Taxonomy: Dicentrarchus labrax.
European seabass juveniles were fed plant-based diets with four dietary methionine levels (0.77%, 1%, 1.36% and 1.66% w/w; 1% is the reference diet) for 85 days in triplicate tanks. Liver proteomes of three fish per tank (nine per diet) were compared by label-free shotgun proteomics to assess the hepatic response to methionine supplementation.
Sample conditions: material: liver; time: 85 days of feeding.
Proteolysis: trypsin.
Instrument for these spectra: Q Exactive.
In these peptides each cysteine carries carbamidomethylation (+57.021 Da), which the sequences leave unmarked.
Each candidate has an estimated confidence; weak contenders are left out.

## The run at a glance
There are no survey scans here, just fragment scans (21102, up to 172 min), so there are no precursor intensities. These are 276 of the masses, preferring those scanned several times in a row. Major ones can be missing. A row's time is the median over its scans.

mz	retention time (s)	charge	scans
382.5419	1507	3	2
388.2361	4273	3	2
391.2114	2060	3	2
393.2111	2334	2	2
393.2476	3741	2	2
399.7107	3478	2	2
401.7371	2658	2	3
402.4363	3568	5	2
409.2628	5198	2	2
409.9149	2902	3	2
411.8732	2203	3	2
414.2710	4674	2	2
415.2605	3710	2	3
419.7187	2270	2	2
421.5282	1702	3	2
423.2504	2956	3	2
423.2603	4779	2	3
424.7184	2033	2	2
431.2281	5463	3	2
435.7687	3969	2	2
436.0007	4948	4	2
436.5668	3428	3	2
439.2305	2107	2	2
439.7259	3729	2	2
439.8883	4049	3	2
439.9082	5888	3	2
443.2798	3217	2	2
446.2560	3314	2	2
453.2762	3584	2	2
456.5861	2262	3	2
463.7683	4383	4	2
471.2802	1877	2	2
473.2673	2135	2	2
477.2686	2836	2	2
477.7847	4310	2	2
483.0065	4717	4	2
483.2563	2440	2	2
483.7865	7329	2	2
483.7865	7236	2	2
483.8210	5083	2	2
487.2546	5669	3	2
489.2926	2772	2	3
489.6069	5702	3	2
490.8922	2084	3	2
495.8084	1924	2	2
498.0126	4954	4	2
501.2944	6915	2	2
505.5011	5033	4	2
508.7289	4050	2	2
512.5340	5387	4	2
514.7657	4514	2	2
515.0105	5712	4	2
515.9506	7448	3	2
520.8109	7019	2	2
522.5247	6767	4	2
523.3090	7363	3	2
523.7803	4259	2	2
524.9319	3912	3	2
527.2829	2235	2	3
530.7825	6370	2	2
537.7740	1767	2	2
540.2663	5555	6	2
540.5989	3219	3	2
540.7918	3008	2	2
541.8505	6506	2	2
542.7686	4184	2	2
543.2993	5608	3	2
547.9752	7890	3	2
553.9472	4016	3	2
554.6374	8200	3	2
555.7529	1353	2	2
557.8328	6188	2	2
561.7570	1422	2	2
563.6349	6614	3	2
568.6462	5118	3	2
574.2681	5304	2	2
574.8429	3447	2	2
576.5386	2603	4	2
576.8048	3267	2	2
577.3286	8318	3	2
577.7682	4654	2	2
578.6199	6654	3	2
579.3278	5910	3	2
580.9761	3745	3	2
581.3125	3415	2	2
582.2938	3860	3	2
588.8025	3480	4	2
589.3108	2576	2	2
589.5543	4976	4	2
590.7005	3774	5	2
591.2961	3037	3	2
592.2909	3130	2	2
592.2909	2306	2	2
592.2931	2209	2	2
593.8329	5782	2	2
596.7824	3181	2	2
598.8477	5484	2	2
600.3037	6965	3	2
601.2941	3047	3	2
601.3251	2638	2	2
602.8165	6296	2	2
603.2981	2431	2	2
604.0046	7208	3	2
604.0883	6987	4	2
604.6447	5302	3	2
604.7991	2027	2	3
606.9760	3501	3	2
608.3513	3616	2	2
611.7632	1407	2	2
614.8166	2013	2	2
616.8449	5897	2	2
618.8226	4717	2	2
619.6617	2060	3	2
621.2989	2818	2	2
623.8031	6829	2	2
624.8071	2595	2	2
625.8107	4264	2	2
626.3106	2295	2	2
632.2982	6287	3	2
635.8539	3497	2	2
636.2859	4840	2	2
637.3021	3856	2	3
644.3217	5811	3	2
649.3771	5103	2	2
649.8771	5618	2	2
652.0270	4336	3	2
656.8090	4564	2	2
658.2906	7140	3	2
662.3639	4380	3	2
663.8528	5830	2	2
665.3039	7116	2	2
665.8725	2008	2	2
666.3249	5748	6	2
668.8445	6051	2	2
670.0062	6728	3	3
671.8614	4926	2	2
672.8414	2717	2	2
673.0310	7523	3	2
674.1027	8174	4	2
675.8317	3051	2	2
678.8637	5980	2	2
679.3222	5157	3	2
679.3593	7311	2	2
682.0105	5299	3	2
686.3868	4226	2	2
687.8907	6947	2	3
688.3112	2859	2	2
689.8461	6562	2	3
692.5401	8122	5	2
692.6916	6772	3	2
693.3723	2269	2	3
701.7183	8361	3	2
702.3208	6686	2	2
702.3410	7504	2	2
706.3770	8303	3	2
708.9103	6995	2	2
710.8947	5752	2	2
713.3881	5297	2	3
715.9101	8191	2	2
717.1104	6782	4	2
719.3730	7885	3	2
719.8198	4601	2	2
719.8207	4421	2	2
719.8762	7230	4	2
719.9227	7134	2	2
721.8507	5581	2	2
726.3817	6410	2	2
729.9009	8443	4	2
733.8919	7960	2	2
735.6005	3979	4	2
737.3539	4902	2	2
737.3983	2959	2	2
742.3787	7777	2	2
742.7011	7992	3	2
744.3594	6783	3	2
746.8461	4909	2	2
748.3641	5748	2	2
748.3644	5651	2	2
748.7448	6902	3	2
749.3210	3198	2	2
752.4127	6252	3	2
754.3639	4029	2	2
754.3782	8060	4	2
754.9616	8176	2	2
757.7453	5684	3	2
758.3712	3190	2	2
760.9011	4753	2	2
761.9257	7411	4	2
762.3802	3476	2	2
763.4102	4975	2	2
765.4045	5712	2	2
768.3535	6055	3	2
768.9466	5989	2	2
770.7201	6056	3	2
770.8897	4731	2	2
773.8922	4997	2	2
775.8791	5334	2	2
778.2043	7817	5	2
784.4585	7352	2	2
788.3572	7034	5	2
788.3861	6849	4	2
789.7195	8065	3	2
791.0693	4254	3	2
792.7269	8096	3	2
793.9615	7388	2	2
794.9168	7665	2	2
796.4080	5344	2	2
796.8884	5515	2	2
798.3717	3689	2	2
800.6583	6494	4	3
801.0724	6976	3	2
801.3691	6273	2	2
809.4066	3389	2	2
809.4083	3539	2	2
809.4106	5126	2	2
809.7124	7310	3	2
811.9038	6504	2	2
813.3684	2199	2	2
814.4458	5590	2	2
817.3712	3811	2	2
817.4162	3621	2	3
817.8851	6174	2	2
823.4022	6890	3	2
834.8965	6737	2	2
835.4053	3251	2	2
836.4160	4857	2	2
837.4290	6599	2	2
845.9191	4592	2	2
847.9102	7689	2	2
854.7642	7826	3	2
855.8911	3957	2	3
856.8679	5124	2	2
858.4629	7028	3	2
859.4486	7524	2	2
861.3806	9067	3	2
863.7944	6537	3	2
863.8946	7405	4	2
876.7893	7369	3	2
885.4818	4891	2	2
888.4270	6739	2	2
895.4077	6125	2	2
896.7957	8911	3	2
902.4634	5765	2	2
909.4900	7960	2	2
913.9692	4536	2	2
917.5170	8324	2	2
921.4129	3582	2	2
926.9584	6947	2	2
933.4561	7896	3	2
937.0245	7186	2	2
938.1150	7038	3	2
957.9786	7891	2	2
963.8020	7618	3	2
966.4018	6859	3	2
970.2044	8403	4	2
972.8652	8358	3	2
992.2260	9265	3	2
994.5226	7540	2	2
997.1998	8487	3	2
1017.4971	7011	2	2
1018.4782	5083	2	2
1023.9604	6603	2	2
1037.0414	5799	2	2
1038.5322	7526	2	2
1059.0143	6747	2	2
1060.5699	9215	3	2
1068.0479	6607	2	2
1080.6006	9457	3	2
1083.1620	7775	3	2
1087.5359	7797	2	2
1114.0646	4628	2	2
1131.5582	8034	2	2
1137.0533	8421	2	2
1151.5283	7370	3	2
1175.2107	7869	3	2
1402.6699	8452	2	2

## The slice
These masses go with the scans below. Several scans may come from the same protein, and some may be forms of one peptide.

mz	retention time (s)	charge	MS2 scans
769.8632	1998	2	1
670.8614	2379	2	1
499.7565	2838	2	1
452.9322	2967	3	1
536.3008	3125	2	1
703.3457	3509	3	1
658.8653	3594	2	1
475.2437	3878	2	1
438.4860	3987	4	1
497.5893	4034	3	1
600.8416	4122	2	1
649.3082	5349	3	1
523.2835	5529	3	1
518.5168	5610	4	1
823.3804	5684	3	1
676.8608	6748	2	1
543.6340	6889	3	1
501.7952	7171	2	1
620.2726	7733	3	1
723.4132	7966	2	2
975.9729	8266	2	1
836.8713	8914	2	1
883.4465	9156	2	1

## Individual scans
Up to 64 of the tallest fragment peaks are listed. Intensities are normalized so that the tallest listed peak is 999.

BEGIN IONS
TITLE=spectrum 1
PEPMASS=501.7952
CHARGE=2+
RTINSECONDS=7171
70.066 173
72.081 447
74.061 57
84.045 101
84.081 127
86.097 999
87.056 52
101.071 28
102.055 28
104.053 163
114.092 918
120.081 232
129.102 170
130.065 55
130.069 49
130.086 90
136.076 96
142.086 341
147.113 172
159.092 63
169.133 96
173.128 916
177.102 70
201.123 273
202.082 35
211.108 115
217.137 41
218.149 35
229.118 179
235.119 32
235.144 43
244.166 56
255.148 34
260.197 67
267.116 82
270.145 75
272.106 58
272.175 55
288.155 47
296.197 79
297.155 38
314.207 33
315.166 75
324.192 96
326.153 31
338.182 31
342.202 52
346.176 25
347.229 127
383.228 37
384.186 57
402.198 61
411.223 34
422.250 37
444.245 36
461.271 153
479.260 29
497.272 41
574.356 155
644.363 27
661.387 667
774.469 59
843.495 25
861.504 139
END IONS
Interpretation: (+42.01)-VSLSLNSLK
Match probability: 99%
Source protein: Acyl-coenzyme A thioesterase 13 (acot13, A0A8P4KM54)
Fragment assignments: 72.081 is imm(V) | 84.081 is imm(K-NH3) | 86.097 is imm(L/I) | 87.056 is imm(N) | 114.092 is a1 | 129.102 is y1-H2O | 130.086 is y1-NH3 | 142.086 is b1 | 147.113 is y1 | 201.123 is a2 | 202.082 is int(NS) | 211.108 is b2-H2O | 229.118 is b2 | 260.197 is y2 | 270.145 is int(SLS-H2O) | 288.155 is int(SLS) | 297.155 is int(SLN-H2O) | 314.207 is a3 | 315.166 is int(SLN) | 324.192 is b3-H2O | 342.202 is b3 | 347.229 is y3 | 402.198 is int(SLNS) | 411.223 is b4-H2O | 422.250 is y8-H2O 2+ | 444.245 is y4-NH3 | 461.271 is y4 | 574.356 is y5 | 644.363 is y6-NH3 | 661.387 is y6 | 774.469 is y7 | 843.495 is y8-H2O | 861.504 is y8

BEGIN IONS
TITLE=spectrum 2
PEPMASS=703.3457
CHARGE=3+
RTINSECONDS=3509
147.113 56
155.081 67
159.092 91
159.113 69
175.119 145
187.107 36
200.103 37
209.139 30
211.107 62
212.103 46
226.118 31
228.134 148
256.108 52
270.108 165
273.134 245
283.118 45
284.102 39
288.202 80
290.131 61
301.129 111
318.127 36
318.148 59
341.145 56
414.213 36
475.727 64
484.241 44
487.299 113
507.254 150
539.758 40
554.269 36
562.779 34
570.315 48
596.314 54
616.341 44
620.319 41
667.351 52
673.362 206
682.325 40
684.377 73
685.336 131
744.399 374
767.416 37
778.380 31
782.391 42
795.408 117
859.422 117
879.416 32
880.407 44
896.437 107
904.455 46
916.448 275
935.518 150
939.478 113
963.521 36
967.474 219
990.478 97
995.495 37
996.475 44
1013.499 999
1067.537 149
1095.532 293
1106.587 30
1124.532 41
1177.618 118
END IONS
Interpretation: NWLRDPNAQPGDAGEQAIR
Match probability: 99%
Source protein: Vinculin (LOC127373107, A0A8P4KPX5)
Fragment assignments: 155.081 is int(PG) | 159.092 is imm(W) | 175.119 is y1 | 200.103 is int(AQ) | 212.103 is int(PN) | 226.118 is int(QP) | 270.108 is int(PGD) | 273.134 is a2 | 283.118 is b2-H2O | 284.102 is b2-NH3 | 288.202 is y2 | 301.129 is b2 | 341.145 is int(PGDA) | 414.213 is b3 | 475.727 is b8-NH3 2+ | 484.241 is b8 2+ | 487.299 is y4 | 507.254 is y10 2+ | 539.758 is b9-NH3 2+ | 570.315 is b4 | 616.341 is y5 | 673.362 is y6 | 685.336 is b5 | 744.399 is y7 | 782.391 is b6 | 859.422 is y8 | 879.416 is b7-NH3 | 896.437 is b7 | 904.455 is y17 2+ | 916.448 is y9 | 939.478 is a8 | 967.474 is b8 | 995.495 is y10-H2O | 996.475 is y10-NH3 | 1013.499 is y10 | 1067.537 is a9 | 1095.532 is b9 | 1124.532 is y11-NH3

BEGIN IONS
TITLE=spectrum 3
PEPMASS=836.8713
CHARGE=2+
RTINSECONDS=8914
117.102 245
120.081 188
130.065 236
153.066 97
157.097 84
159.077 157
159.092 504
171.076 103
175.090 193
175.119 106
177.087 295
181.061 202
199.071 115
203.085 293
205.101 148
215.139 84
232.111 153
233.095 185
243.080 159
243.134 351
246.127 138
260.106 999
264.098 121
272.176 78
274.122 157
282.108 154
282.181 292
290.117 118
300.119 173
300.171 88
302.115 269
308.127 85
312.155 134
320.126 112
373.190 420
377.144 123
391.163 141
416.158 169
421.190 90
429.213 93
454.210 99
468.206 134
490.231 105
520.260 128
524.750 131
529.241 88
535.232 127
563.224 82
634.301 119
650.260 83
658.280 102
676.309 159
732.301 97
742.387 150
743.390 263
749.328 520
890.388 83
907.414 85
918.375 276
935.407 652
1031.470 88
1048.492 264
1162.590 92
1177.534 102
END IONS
Interpretation: VCIFNDWLESTMAS
Match probability: 99%
Source protein: trypsin (A0A8P4K5A2)
Fragment assignments: 120.081 is imm(F) | 159.077 is y2-H2O | 159.092 is imm(W) | 175.090 is int(MA-CO) | 177.087 is y2 | 203.085 is int(MA) | 205.101 is int(TM-CO) | 215.139 is int(LE-CO) | 232.111 is a2 | 233.095 is int(TM) | 243.134 is int(LE) | 246.127 is int(CI-CO) | 260.106 is b2 | 272.176 is int(WL-CO) | 274.122 is int(CI) | 290.117 is y3-H2O | 300.171 is int(WL) | 302.115 is int(DW) | 308.127 is y3 | 320.126 is int(STM) | 373.190 is b3 | 377.144 is int(FND) | 391.163 is y4-H2O | 416.158 is int(NDW) | 421.190 is int(CIF) | 429.213 is int(WLE) | 490.231 is int(IFND) | 520.260 is b4 | 529.241 is int(NDWL) | 535.232 is int(CIFN) | 563.224 is int(FNDW) | 634.301 is b5 | 732.301 is b6-NH3 | 749.328 is b6 | 907.414 is a7 | 918.375 is b7-NH3 | 935.407 is b7 | 1031.470 is b8-NH3 | 1048.492 is b8 | 1177.534 is b9

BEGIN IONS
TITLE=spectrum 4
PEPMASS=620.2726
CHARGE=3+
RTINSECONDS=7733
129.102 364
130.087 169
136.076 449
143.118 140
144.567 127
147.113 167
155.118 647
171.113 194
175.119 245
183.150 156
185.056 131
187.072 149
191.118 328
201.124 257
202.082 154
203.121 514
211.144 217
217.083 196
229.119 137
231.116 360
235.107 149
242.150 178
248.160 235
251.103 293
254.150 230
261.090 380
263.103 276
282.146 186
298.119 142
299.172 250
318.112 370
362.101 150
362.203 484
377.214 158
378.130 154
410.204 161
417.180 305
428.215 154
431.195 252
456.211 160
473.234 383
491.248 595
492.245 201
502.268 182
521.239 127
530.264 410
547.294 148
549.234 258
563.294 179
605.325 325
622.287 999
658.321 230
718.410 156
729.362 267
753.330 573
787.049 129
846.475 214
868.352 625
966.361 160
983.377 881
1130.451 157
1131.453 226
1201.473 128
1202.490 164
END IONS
Interpretation: VMEGLQAFDDMMENTK
Match probability: 99%
Source protein: Prostaglandin E synthase 2 (ptgesl, A0A8P4KF70)
Fragment assignments: 129.102 is y1-H2O | 130.087 is y1-NH3 | 143.118 is int(GL-CO) | 147.113 is y1 | 171.113 is int(GL) | 187.072 is int(EG) | 203.121 is a2 | 231.116 is b2 | 235.107 is int(FD-CO) | 242.150 is int(LQ) | 248.160 is y2 | 261.090 is int(ME) | 263.103 is int(FD) | 299.172 is int(GLQ) | 318.112 is int(MEG) | 362.101 is int(DDM) | 362.203 is y3 | 378.130 is int(FDD) | 417.180 is b4 | 428.215 is int(EGLQ) | 431.195 is int(MEGL) | 473.234 is y4-H2O | 491.248 is y4 | 502.268 is a5 | 530.264 is b5 | 622.287 is y5 | 658.321 is b6 | 729.362 is b7 | 753.330 is y6 | 868.352 is y7 | 966.361 is y8-NH3 | 983.377 is y8 | 1130.451 is y9

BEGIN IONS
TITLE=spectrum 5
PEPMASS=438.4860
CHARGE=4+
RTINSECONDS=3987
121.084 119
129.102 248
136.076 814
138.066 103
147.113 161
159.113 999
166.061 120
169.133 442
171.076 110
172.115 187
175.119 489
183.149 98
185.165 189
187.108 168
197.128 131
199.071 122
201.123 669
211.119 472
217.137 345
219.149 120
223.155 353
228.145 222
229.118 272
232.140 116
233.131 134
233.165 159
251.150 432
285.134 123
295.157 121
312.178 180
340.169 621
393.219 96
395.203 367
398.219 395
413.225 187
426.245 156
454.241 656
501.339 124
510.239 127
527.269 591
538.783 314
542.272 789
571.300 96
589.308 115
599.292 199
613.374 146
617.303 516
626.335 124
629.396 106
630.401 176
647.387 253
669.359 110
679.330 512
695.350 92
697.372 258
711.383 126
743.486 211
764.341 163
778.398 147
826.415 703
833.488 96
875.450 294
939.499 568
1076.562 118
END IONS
Interpretation: VESVFLHIEAVNTHR
Match probability: 99%
Source protein: 6-phosphofructo-2-kinase domain-containing protein (LOC127377953, A0A8P4FVF3)
Fragment assignments: 175.119 is y1 | 201.123 is a2 | 229.118 is b2 | 233.131 is y6 3+ | 312.178 is y2 | 398.219 is int(FLH) | 413.225 is y3 | 510.239 is y4-NH3 | 527.269 is y4 | 538.783 is y9 2+ | 626.335 is y5 | 697.372 is y6 | 826.415 is y7 | 939.499 is y8 | 1076.562 is y9

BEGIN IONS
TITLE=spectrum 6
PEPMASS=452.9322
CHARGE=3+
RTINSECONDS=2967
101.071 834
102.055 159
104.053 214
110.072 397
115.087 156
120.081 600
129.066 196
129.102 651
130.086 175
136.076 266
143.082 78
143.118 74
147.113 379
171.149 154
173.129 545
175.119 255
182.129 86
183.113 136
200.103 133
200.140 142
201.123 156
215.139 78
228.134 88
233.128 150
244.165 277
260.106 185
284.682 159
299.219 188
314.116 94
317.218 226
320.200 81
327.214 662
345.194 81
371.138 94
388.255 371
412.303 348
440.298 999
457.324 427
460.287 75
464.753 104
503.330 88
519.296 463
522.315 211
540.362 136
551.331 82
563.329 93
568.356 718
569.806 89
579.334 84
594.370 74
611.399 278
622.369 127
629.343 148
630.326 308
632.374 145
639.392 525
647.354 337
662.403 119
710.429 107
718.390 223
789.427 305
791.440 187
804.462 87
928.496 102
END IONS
Interpretation: RAVLQAAQMAGLK
Match probability: 99%
Source protein: Hypoxia up-regulated protein 1 (hyou1, A0A8C4DSY5)
Fragment assignments: 101.071 is imm(Q) | 104.053 is imm(M) | 115.087 is int(AA-CO) | 129.066 is int(AG) | 129.102 is y1-H2O | 130.086 is y1-NH3 | 143.082 is int(AA) | 147.113 is y1 | 200.103 is int(QA) | 260.106 is int(QM) | 284.682 is b5 2+ | 299.219 is a3 | 317.218 is y3 | 320.200 is b6 2+ | 327.214 is b3 | 388.255 is y4 | 412.303 is a4 | 440.298 is b4 | 519.296 is y5 | 540.362 is a5 | 551.331 is b5-NH3 | 568.356 is b5 | 611.399 is a6 | 622.369 is b6-NH3 | 630.326 is y6-NH3 | 639.392 is b6 | 647.354 is y6 | 710.429 is b7 | 718.390 is y7 | 789.427 is y8

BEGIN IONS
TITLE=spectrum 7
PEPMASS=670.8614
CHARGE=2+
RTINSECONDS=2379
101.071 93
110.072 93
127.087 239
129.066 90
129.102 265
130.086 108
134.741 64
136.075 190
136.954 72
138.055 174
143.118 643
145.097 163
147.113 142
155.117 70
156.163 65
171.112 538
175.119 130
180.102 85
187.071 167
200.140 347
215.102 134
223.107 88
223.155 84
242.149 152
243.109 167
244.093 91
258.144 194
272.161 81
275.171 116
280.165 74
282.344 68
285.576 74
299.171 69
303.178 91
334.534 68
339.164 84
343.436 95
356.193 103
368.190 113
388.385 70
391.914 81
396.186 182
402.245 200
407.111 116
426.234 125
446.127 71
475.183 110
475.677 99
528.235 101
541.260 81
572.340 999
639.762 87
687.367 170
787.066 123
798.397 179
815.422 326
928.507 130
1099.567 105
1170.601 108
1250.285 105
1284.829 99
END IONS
Interpretation: AVAGNIQDPSLQK
Match probability: 99%
Source protein: Vinculin (LOC127373107, A0A8P4KPX5)
Fragment assignments: 101.071 is imm(Q) | 129.066 is int(AG) | 129.102 is y1-H2O | 130.086 is y1-NH3 | 143.118 is a2 | 147.113 is y1 | 171.112 is b2 | 242.149 is b3 | 243.109 is int(AGN) | 244.093 is int(QD) | 258.144 is y2-NH3 | 275.171 is y2 | 299.171 is b4 | 356.193 is int(NIQ) | 396.186 is b5-NH3 | 426.234 is int(PSLQ) | 572.340 is y5 | 687.367 is y6 | 798.397 is y7-NH3 | 815.422 is y7 | 928.507 is y8 | 1099.567 is y10 | 1170.601 is y11

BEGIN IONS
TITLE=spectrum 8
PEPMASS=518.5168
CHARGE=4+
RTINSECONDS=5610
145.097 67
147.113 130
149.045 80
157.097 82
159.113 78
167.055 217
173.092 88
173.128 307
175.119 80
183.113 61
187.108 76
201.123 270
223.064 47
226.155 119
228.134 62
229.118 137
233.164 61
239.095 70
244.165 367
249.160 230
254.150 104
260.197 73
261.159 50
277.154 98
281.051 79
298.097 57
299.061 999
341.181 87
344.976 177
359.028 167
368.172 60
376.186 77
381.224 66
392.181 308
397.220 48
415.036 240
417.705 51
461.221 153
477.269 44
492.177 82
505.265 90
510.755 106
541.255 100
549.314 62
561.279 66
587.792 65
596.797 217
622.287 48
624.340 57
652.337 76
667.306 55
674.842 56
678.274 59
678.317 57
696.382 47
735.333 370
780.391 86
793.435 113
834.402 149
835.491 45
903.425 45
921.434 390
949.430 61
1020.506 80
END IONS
Interpretation: YLDLFAGVATVSVGHCHPK
Match probability: 99%
Source protein: Alanine--glyoxylate aminotransferase 2, mitochondrial (LOC127370292, A0A8C4HAX1)
Fragment assignments: 145.097 is int(AT-CO) | 147.113 is y1 | 157.097 is int(GV) | 159.113 is int(VS-CO) | 173.092 is int(AT) | 173.128 is int(TV-CO) | 183.113 is int(TV-H2O) | 187.108 is int(VS) | 201.123 is int(TV) | 226.155 is y2-H2O | 228.134 is int(AGV) | 229.118 is int(LD) | 233.164 is int(LF-CO) | 244.165 is y2 | 249.160 is a2 | 261.159 is int(LF) | 277.154 is b2 | 298.097 is int(HC) | 368.172 is y6 2+ | 376.186 is int(DLF) | 381.224 is y3 | 392.181 is b3 | 417.705 is y7 2+ | 461.221 is y8 2+ | 477.269 is a4 | 492.177 is int(GHCH) | 505.265 is b4 | 510.755 is y9 2+ | 541.255 is y4 | 561.279 is y10 2+ | 587.792 is y11-H2O 2+ | 596.797 is y11 2+ | 624.340 is a5 | 652.337 is b5 | 674.842 is y13 2+ | 678.317 is y5 | 735.333 is y6 | 780.391 is b7 | 834.402 is y7 | 903.425 is y8-H2O | 921.434 is y8 | 1020.506 is y9

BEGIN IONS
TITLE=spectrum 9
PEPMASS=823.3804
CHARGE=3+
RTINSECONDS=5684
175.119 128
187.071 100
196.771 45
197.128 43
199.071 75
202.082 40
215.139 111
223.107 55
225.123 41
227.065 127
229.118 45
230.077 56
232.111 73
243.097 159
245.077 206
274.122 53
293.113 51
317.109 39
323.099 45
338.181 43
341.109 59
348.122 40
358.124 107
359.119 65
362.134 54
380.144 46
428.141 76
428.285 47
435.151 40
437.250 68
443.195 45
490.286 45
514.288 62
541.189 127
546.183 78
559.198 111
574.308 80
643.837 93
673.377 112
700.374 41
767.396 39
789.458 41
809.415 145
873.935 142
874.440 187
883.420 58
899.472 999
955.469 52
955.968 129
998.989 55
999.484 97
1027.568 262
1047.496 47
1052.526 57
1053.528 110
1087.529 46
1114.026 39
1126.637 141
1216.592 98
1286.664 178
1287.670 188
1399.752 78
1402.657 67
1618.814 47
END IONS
Interpretation: (+42.01)-AEDNSYESMLCVKPEVHVYR
Match probability: 99%
Source protein: NECAP endocytosis associated 2 (necap2, A0A8P4KLH4)
Fragment assignments: 175.119 is y1 | 202.082 is int(NS) | 227.065 is int(ED-H2O) | 229.118 is int(EV) | 230.077 is int(DN) | 243.097 is b2 | 245.077 is int(ED) | 274.122 is int(LC) | 293.113 is int(YE) | 317.109 is int(DNS) | 338.181 is y2 | 341.109 is int(EDN-H2O) | 348.122 is int(ESM) | 358.124 is b3 | 359.119 is int(EDN) | 362.134 is int(SYE-H2O) | 380.144 is int(SYE) | 437.250 is y3 | 514.288 is y8 2+ | 541.189 is b5-H2O | 559.198 is b5 | 574.308 is y4 | 643.837 is y10 2+ | 673.377 is y5 | 700.374 is y11 2+ | 809.415 is y13 2+ | 873.935 is y14 2+ | 874.440 is y14 2+ iso1 | 899.472 is y7 | 955.469 is y15 2+ | 998.989 is y16 2+ | 999.484 is y16 2+ iso1 | 1027.568 is y8 | 1047.496 is y17-NH3 2+ | 1126.637 is y9 | 1286.664 is y10 | 1287.670 is y10 iso1 | 1399.752 is y11

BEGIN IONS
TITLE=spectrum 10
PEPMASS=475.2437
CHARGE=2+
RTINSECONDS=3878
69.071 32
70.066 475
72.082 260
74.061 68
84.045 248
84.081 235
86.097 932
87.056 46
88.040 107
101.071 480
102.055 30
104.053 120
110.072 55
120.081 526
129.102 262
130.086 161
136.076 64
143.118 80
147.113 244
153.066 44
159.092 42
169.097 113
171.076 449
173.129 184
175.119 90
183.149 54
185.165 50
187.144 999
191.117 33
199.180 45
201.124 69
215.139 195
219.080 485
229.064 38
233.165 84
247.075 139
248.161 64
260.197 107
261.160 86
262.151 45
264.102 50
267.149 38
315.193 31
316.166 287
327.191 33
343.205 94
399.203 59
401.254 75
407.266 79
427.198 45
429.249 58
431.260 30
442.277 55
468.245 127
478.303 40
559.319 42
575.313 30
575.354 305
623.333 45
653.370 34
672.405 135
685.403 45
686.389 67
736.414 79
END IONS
Interpretation: DMQPAFIK
Match probability: 99%
Source protein: Vinculin (LOC127373107, A0A8P4KPX5)
Fragment assignments: 70.066 is imm(P) | 84.045 is imm(Q-NH3) | 84.081 is imm(K-NH3) | 86.097 is imm(L/I) | 88.040 is a1 | 101.071 is imm(Q) | 104.053 is imm(M) | 120.081 is imm(F) | 129.102 is y1-H2O | 130.086 is y1-NH3 | 147.113 is y1 | 219.080 is a2 | 229.064 is b2-H2O | 247.075 is b2 | 260.197 is y2 | 316.166 is int(PAF) | 407.266 is y3 | 429.249 is int(PAFI) | 478.303 is y4 | 575.354 is y5 | 686.389 is y6-NH3

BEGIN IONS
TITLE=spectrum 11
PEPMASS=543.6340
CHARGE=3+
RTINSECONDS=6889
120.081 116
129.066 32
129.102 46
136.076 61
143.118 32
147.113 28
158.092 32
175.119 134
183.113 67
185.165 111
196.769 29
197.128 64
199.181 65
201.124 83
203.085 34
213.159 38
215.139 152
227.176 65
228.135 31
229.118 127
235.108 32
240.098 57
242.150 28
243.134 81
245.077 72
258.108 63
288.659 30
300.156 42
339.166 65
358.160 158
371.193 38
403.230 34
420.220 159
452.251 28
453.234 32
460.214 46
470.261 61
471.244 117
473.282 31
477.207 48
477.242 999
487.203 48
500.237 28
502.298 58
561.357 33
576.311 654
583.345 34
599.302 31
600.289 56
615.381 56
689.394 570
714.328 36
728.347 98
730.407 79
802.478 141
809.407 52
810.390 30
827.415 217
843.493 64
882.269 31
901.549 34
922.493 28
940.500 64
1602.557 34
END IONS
Interpretation: LDEIEQVILVGGSTR
Match probability: 99%
Source protein: Hypoxia up-regulated protein 1 (hyou1, A0A8C4DSY5)
Fragment assignments: 158.092 is y1-NH3 | 175.119 is y1 | 185.165 is int(VI-CO) | 199.181 is int(IL-CO) | 201.124 is a2 | 213.159 is int(VI) | 227.176 is int(IL) | 228.135 is int(QV) | 229.118 is b2 | 240.098 is int(EQ-H2O) | 245.077 is int(DE) | 258.108 is int(EQ) | 288.659 is y6 2+ | 358.160 is b3 | 371.193 is int(IEQ) | 420.220 is y4 | 453.234 is b4-H2O | 460.214 is y5-NH3 | 470.261 is int(IEQV) | 471.244 is b4 | 477.242 is y5 | 487.203 is int(DEIE) | 500.237 is int(EIEQ) | 576.311 is y6 | 600.289 is b5 | 689.394 is y7 | 728.347 is b6 | 802.478 is y8 | 809.407 is b7-H2O | 810.390 is b7-NH3 | 827.415 is b7 | 901.549 is y9 | 922.493 is b8-H2O | 940.500 is b8
Likely interfering peptide: EIIDLVLDR, charge 2, m/z 543.31; its peaks: 243.134 is b2 | 403.230 is y3 | 502.298 is y4 | 615.381 is y5 | 730.407 is y6 | 843.493 is y7

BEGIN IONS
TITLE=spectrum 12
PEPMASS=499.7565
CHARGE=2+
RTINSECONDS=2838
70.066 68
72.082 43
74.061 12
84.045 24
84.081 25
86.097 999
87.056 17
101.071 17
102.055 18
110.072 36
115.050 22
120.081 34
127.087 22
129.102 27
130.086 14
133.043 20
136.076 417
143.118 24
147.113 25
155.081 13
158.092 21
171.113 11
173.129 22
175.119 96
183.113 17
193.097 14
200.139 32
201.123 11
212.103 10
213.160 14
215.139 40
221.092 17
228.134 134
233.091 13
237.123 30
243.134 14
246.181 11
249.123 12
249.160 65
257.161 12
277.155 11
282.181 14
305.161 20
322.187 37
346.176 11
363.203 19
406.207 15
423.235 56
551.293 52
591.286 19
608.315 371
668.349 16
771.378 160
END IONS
Interpretation: GGLYGQTFR
Match probability: 99%
Source protein: Alanine--glyoxylate aminotransferase 2, mitochondrial (LOC127370292, A0A8C4HAX1)
Fragment assignments: 74.061 is imm(T) | 84.045 is imm(Q-NH3) | 86.097 is imm(L/I) | 87.056 is a2 | 101.071 is imm(Q) | 115.050 is b2 | 120.081 is imm(F) | 136.076 is imm(Y) | 143.118 is int(GL-CO) | 158.092 is y1-NH3 | 171.113 is int(GL) | 175.119 is y1 | 193.097 is int(YG-CO) | 200.139 is a3 | 221.092 is int(YG) | 228.134 is b3 | 249.123 is int(TF) | 249.160 is int(LY-CO) | 277.155 is int(LY) | 305.161 is y2-NH3 | 322.187 is y2 | 406.207 is y3-NH3 | 423.235 is y3 | 551.293 is y4 | 591.286 is y5-NH3 | 608.315 is y5 | 771.378 is y6

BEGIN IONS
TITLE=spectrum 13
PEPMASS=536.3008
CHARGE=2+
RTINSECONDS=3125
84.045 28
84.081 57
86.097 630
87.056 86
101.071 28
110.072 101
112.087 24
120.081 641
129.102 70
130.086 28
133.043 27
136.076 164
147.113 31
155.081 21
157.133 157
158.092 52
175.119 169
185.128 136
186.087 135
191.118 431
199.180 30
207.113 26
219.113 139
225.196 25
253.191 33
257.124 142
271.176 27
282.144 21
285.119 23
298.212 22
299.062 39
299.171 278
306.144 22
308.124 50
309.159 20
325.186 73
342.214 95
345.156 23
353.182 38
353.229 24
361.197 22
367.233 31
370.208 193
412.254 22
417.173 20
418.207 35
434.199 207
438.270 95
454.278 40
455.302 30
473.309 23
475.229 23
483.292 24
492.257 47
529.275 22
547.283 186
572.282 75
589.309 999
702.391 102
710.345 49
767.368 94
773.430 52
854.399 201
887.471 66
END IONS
Interpretation: LANALPGPYR
Match probability: 99%
Source protein: Vinculin (LOC127373107, A0A8P4KPX5)
Fragment assignments: 86.097 is imm(L/I) | 87.056 is imm(N) | 112.087 is imm(R-NH3) | 136.076 is imm(Y) | 155.081 is int(PG) | 157.133 is a2 | 158.092 is y1-NH3 | 175.119 is y1 | 185.128 is b2 | 186.087 is int(AN) | 257.124 is int(ANA) | 271.176 is a3 | 282.144 is b3-NH3 | 299.171 is b3 | 342.214 is a4 | 353.182 is b4-NH3 | 370.208 is b4 | 418.207 is y3-NH3 | 475.229 is y4-NH3 | 483.292 is b5 | 492.257 is y4 | 572.282 is y5-NH3 | 589.309 is y5 | 702.391 is y6 | 773.430 is y7 | 887.471 is y8

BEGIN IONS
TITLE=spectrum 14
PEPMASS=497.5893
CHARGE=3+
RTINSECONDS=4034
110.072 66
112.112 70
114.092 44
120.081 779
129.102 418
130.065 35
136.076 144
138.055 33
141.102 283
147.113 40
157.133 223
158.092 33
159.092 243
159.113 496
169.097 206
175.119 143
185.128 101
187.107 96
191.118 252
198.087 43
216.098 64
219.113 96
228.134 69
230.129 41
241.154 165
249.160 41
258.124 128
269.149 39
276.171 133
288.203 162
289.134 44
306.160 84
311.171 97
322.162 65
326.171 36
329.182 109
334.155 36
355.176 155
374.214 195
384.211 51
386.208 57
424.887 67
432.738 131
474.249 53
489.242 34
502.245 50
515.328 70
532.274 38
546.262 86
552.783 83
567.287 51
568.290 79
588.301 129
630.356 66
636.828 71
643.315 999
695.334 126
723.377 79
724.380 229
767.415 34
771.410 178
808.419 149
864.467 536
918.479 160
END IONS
Interpretation: FAPAWFKPGDAQR
Match probability: 99%
Source protein: Peptidase M20 domain containing 1, tandem duplicate 2 (A0A8P4FW48)
Fragment assignments: 120.081 is imm(F) | 158.092 is y1-NH3 | 159.092 is imm(W) | 175.119 is y1 | 191.118 is a2 | 219.113 is b2 | 322.162 is y6 2+ | 355.176 is int(PAW) | 374.214 is y3 | 386.208 is y7 2+ | 424.887 is y11 3+ | 489.242 is y4 | 502.245 is int(PAWF) | 546.262 is y5 | 552.783 is y9 2+ | 588.301 is y10 2+ | 636.828 is y11 2+ | 643.315 is y6 | 771.410 is y7 | 918.479 is y8
Likely interfering peptide: SVINTIPHDLVQR, charge 3, m/z 497.95; its peaks: 187.107 is b2 | 515.328 is y4 | 630.356 is y5 | 767.415 is y6 | 864.467 is y7

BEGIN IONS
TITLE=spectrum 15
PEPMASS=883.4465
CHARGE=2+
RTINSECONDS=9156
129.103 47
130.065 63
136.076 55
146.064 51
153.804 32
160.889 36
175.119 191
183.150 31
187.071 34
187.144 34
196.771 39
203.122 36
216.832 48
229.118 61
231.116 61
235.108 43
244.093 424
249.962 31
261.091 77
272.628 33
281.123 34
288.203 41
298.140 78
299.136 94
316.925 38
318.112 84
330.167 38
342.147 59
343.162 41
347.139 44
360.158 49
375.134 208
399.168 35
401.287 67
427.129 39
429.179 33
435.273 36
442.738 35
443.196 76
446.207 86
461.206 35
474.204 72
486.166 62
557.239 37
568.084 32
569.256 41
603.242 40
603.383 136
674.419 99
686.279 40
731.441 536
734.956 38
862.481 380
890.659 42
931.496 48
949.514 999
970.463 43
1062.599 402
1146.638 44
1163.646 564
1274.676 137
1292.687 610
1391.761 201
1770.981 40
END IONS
Interpretation: unassigned

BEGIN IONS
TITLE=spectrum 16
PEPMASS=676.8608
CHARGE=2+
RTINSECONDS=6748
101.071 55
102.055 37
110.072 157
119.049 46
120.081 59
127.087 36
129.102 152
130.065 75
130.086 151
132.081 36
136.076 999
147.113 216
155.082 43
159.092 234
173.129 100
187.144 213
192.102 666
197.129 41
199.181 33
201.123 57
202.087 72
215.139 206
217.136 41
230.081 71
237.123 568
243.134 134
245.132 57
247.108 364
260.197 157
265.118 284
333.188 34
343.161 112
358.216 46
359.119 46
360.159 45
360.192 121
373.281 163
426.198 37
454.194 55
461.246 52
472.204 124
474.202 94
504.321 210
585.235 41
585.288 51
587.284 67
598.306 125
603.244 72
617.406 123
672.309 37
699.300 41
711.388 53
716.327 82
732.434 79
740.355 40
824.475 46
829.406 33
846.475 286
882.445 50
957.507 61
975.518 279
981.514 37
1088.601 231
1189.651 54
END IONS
Interpretation: YTLENDIMLLK
Match probability: 99%
Source protein: a variant or close relative of trypsin (A0A8P4K5A2)
Fragment assignments: 102.055 is imm(E) | 129.102 is y1-H2O | 130.086 is y1-NH3 | 136.076 is imm(Y) | 147.113 is y1 | 187.144 is int(TL-CO) | 197.129 is int(TL-H2O) | 215.139 is int(TL) | 217.136 is int(IM-CO) | 237.123 is a2 | 243.134 is int(LE) | 245.132 is int(IM) | 247.108 is b2-H2O | 260.197 is y2 | 265.118 is b2 | 343.161 is int(NDI) | 358.216 is int(IML) | 359.119 is int(END) | 360.159 is int(DIM) | 360.192 is b3-H2O | 373.281 is y3 | 472.204 is int(LEND) | 474.202 is int(NDIM) | 504.321 is y4 | 617.406 is y5 | 732.434 is y6 | 846.475 is y7 | 957.507 is y8-H2O | 975.518 is y8 | 1088.601 is y9 | 1189.651 is y10

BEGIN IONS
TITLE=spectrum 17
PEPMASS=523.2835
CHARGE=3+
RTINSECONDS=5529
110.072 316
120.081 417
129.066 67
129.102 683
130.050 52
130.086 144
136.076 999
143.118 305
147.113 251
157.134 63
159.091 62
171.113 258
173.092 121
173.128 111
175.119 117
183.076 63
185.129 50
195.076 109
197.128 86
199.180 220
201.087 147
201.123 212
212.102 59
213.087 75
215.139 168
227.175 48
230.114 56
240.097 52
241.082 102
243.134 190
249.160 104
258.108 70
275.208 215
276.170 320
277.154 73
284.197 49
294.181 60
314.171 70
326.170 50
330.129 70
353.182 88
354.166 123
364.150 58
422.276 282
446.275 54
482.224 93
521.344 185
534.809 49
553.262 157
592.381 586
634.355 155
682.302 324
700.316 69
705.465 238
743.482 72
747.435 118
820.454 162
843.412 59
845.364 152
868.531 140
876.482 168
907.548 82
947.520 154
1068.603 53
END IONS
Interpretation: QELEAEYLAVFKK
Match probability: 99%
Source protein: Sorting nexin 5 (A0A8C4DFI5)
Fragment assignments: 120.081 is imm(F) | 129.102 is y1-H2O | 130.086 is y1-NH3 | 136.076 is imm(Y) | 147.113 is y1 | 157.134 is int(LA-CO) | 173.092 is int(EA-CO) | 183.076 is int(EA-H2O) | 185.129 is int(LA) | 201.087 is int(EA) | 215.139 is int(EL-CO) | 230.114 is a2 | 240.097 is b2-H2O | 241.082 is b2-NH3 | 243.134 is int(EL) | 249.160 is int(YL-CO) | 258.108 is b2 | 275.208 is y2 | 276.170 is int(FK) | 277.154 is int(YL) | 284.197 is int(LAV) | 314.171 is int(LEA) | 330.129 is int(EAE) | 353.182 is b3-H2O | 354.166 is b3-NH3 | 364.150 is int(AEY) | 422.276 is y3 | 482.224 is b4-H2O | 521.344 is y4 | 534.809 is y9 2+ | 553.262 is b5-H2O | 592.381 is y5 | 682.302 is b6-H2O | 700.316 is b6 | 705.465 is y6 | 845.364 is b7-H2O | 868.531 is y7 | 1068.603 is y9
Likely interfering peptide: VAEITSWLK, charge 2, m/z 523.80; its peaks: 171.113 is b2 | 446.275 is y3 | 634.355 is y5 | 747.435 is y6 | 876.482 is y7 | 947.520 is y8

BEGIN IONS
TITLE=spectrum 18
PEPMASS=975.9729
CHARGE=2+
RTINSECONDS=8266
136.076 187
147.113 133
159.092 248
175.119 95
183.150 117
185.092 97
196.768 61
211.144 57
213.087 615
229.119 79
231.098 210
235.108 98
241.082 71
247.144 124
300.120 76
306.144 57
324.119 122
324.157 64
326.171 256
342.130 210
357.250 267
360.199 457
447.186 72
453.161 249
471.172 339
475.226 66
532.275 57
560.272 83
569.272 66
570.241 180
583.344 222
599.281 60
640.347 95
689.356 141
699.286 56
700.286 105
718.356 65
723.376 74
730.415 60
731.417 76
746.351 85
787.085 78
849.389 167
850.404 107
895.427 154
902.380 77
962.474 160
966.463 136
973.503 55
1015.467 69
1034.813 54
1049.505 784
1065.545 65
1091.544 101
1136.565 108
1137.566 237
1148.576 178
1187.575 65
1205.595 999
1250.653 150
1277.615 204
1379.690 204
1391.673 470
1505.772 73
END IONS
Interpretation: FSPDLWGVSLCTIDGQR
Match probability: 99%
Source protein: glutaminase (LOC127376777, A0A8C4INE8)
Fragment assignments: 159.092 is imm(W) | 175.119 is y1 | 185.092 is int(SP) | 213.087 is int(PD) | 229.119 is int(DL) | 235.108 is b2 | 300.120 is int(SPD) | 326.171 is int(PDL) | 360.199 is y3 | 447.186 is b4 | 475.226 is y4 | 532.275 is a5 | 560.272 is b5 | 569.272 is int(PDLWG) | 689.356 is y6 | 718.356 is a6 | 746.351 is b6 | 849.389 is y7 | 850.404 is y15-NH3 2+ | 962.474 is y8 | 1049.505 is y9 | 1148.576 is y10 | 1187.575 is y11-H2O | 1205.595 is y11 | 1391.673 is y12

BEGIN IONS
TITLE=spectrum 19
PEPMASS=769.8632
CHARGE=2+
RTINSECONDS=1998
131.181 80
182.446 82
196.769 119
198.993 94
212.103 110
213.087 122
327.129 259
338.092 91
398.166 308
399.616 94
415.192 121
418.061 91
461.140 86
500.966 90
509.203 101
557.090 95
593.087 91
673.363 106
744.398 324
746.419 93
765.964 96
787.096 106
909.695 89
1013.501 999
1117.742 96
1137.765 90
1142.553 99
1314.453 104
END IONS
Against scan 2, the neutral mass is about 569.30 Da lighter. The peaks in common include scan 2's y6, y7 and y10. Shifted by that mass: scan 2's b6 to 213.087 (b2 here), b7 to 327.129 (b3 here), b8 to 398.166 (b4 here).
Interpretation: DPNAQPGDAGEQAIR
Match probability: 90%
Source protein: Vinculin (LOC127373107, A0A8P4KPX5)
Fragment assignments: 212.103 is int(PN) | 213.087 is b2 | 327.129 is b3 | 398.166 is b4 | 509.203 is b5-NH3 | 673.363 is y6 | 744.398 is y7 | 1013.501 is y10

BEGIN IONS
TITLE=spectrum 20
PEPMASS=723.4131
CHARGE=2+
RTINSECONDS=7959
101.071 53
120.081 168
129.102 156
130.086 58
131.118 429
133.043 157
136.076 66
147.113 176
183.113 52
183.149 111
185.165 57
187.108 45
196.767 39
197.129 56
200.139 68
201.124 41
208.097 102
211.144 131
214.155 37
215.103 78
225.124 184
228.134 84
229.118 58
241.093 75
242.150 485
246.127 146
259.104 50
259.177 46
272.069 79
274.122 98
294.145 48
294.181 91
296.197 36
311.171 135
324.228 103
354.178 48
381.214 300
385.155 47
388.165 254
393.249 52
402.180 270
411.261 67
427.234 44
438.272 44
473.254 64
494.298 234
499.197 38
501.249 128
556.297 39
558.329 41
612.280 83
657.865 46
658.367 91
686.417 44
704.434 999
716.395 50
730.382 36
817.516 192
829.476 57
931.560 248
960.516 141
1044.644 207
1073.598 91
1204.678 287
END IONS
Interpretation: LQCLNIPILSFK
Match probability: 99%
Source protein: trypsin (A0A8P4K5A2)
Fragment assignments: 101.071 is imm(Q) | 120.081 is imm(F) | 129.102 is y1-H2O | 130.086 is y1-NH3 | 133.043 is imm(C(cam)) | 147.113 is y1 | 183.113 is int(LS-H2O) | 183.149 is int(IP-CO) | 200.139 is int(LN-CO) | 201.124 is int(LS) | 211.144 is int(IP) | 214.155 is a2 | 225.124 is b2-NH3 | 228.134 is int(LN) | 242.150 is b2 | 246.127 is int(CL-CO) | 274.122 is int(CL) | 294.181 is y2 | 324.228 is int(IPI) | 381.214 is y3 | 385.155 is b3-NH3 | 388.165 is int(CLN) | 402.180 is b3 | 411.261 is int(PILS) | 438.272 is int(LNIP) | 494.298 is y4 | 501.249 is int(CLNI) | 558.329 is int(PILSF) | 612.280 is b5-NH3 | 657.865 is y11-H2O 2+ | 686.417 is y6-H2O | 704.434 is y6 | 817.516 is y7 | 931.560 is y8 | 1044.644 is y9 | 1204.678 is y10

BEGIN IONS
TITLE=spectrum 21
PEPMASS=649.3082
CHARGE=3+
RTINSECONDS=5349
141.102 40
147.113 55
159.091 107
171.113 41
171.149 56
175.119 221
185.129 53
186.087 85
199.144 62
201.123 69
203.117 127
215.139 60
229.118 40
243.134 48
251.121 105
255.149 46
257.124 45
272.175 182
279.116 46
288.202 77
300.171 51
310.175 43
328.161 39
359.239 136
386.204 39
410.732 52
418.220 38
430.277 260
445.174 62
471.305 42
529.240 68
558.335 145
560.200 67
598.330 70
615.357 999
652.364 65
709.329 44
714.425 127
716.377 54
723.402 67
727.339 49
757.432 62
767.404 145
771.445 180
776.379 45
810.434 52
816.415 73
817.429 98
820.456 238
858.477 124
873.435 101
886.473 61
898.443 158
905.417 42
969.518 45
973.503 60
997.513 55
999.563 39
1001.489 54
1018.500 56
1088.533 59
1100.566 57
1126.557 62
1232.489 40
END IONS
Interpretation: WIDNPTMDDSGVGQAAIR
Match probability: 99%
Source protein: Vinculin (LOC127373107, A0A8P4KPX5)
Fragment assignments: 159.091 is imm(W) | 175.119 is y1 | 185.129 is int(AI) | 186.087 is int(GQ) | 201.123 is int(ID-CO) | 229.118 is int(ID) | 257.124 is int(GQA) | 272.175 is a2 | 288.202 is y2 | 300.171 is b2 | 328.161 is int(GQAA) | 359.239 is y3 | 430.277 is y4 | 445.174 is int(PTMD) | 529.240 is b4 | 558.335 is y5 | 560.200 is int(PTMDD) | 598.330 is y6-NH3 | 615.357 is y6 | 714.425 is y7 | 727.339 is b6 | 771.445 is y8 | 858.477 is y9 | 973.503 is y10 | 1088.533 is y11 | 1232.489 is b11
Likely interfering peptide: VVVQGPGPWGFR, charge 2, m/z 649.85; its peaks: 199.144 is b2 | 816.415 is y7 | 873.435 is y8 | 1001.489 is y9 | 1100.566 is y10

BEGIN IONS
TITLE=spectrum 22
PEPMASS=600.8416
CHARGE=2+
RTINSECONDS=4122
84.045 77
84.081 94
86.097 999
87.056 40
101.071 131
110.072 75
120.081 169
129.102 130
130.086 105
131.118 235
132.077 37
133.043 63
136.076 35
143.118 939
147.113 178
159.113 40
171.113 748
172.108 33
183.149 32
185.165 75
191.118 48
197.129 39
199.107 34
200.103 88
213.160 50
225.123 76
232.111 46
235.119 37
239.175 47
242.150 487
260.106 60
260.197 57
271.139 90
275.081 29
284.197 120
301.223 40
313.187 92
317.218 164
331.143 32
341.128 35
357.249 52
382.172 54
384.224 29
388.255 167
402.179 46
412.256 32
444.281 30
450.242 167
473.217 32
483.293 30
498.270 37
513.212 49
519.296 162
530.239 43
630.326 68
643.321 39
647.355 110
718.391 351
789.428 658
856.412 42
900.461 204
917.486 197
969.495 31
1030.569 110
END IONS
Compared with scan 6, this peptide measures about 156.11 Da lighter. Shared peaks include that scan's y1, y3, y4, y5, y6, y7 and y8. Shifted by that mass: scan 6's b3 to 171.113 (b2 here), b4 to 284.197 (b3 here), b5 to 412.256 (b4 here), b6 to 483.293 (b5 here).
Interpretation: AVLQAAQMAGLK
Match probability: 99%
Source protein: Hypoxia up-regulated protein 1 (hyou1, A0A8C4DSY5)
Fragment assignments: 84.045 is imm(Q-NH3) | 84.081 is imm(K-NH3) | 86.097 is imm(L/I) | 101.071 is imm(Q) | 129.102 is y1-H2O | 130.086 is y1-NH3 | 143.118 is a2 | 147.113 is y1 | 171.113 is b2 | 172.108 is int(QA-CO) | 185.165 is int(VL-CO) | 200.103 is int(QA) | 213.160 is int(VL) | 232.111 is int(QM-CO) | 242.150 is int(LQ) | 260.106 is int(QM) | 260.197 is y2 | 271.139 is int(QAA) | 284.197 is b3 | 313.187 is int(LQA) | 317.218 is y3 | 331.143 is int(AQM) | 384.224 is int(LQAA) | 388.255 is y4 | 402.179 is int(AAQM) | 412.256 is b4 | 483.293 is b5 | 519.296 is y5 | 630.326 is y6-NH3 | 647.355 is y6 | 718.391 is y7 | 789.428 is y8 | 900.461 is y9-NH3 | 917.486 is y9 | 1030.569 is y10

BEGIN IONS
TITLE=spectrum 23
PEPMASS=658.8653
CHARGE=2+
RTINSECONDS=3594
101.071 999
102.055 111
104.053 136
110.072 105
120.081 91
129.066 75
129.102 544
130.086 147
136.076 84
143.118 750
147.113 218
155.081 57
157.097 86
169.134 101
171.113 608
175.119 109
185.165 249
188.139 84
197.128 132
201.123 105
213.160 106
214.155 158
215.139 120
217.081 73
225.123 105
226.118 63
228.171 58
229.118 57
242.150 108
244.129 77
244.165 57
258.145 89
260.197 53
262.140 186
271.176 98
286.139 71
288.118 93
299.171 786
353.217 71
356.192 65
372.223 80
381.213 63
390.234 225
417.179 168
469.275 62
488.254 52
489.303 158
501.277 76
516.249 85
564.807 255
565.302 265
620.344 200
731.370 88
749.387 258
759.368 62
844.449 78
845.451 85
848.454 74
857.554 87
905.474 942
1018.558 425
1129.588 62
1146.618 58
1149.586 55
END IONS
Interpretation: GLQIGVEMVKDK
Match probability: 99%
Source protein: Alanine--glyoxylate aminotransferase 2, mitochondrial (LOC127370292, A0A8C4HAX1)
Fragment assignments: 101.071 is imm(Q) | 102.055 is imm(E) | 104.053 is imm(M) | 129.102 is y1-H2O | 130.086 is y1-NH3 | 143.118 is a2 | 147.113 is y1 | 157.097 is int(GV) | 171.113 is b2 | 201.123 is int(VE-CO) | 214.155 is int(LQ-CO) | 228.171 is int(VK) | 229.118 is int(VE) | 242.150 is int(LQ) | 244.129 is y2-H2O | 262.140 is y2 | 271.176 is a3 | 286.139 is int(GVE) | 299.171 is b3 | 372.223 is y3-H2O | 390.234 is y3 | 417.179 is int(GVEM) | 469.275 is b5 | 488.254 is int(EMVK) | 489.303 is y4 | 564.807 is y10-H2O 2+ | 565.302 is y10-NH3 2+ | 620.344 is y5 | 731.370 is y6-H2O | 749.387 is y6 | 848.454 is y7 | 905.474 is y8 | 1018.558 is y9 | 1129.588 is y10-NH3 | 1146.618 is y10

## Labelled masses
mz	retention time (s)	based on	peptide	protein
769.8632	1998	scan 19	DPNAQPGDAGEQAIR	Vinculin (A0A8P4KPX5)
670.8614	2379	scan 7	AVAGNIQDPSLQK	Vinculin (A0A8P4KPX5)
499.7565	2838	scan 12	GGLYGQTFR	Alanine--glyoxylate aminotransferase 2, mitochondrial (A0A8C4HAX1)
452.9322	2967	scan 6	RAVLQAAQMAGLK	hyou1
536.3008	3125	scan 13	LANALPGPYR	Vinculin (A0A8P4KPX5)
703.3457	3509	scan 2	NWLRDPNAQPGDAGEQAIR	Vinculin (A0A8P4KPX5)
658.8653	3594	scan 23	GLQIGVEMVKDK	Alanine--glyoxylate aminotransferase 2, mitochondrial (A0A8C4HAX1)
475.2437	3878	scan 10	DMQPAFIK	Vinculin (A0A8P4KPX5)
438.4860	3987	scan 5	VESVFLHIEAVNTHR	6-phosphofructo-2-kinase domain-containing protein (A0A8P4FVF3)
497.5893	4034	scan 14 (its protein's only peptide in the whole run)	FAPAWFKPGDAQR	Peptidase M20 domain containing 1, tandem duplicate 2 (A0A8P4FW48) (rests on one peptide)
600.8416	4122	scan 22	AVLQAAQMAGLK	hyou1
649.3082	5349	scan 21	WIDNPTMDDSGVGQAAIR	Vinculin (A0A8P4KPX5)
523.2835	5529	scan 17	QELEAEYLAVFKK	Sorting nexin 5 (A0A8C4DFI5)
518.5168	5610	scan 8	YLDLFAGVATVSVGHCHPK	Alanine--glyoxylate aminotransferase 2, mitochondrial (A0A8C4HAX1)
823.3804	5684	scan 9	(+42.01)-AEDNSYESMLCVKPEVHVYR	necap2
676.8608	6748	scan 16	YTLENDIMLLK	a variant or close relative of trypsin (A0A8P4K5A2)
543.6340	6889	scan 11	LDEIEQVILVGGSTR	hyou1
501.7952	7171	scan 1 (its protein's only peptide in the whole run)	(+42.01)-VSLSLNSLK	acot13 (rests on one peptide)
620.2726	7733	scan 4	VMEGLQAFDDMMENTK	ptgesl
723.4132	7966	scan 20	LQCLNIPILSFK	trypsin (A0A8P4K5A2)
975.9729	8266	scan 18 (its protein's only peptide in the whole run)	FSPDLWGVSLCTIDGQR	glutaminase (A0A8C4INE8) (rests on one peptide)
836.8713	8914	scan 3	VCIFNDWLESTMAS	trypsin (A0A8P4K5A2)
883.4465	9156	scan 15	unassigned	-

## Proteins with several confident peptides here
- Scans 2, 7, 10, 13, 19 and 21: 6 peptides of Vinculin (LOC127373107, A0A8P4KPX5). These scans cover residues 73-80, 282-300, 503-520, 529-538 and 803-815 of its 1066 residues.
- Scans 3, 16 and 20: 3 peptides of trypsin (A0A8P4K5A2) or of its close relatives.
- Scans 6, 11 and 22: 3 peptides of Hypoxia up-regulated protein 1 (hyou1, A0A8C4DSY5). These scans cover residues 179-191 and 365-379 of its 986 residues.
- Scans 8, 12 and 23: 3 peptides of Alanine--glyoxylate aminotransferase 2, mitochondrial (LOC127370292, A0A8C4HAX1). These scans cover residues 109-127, 439-450 and 478-486 of its 516 residues.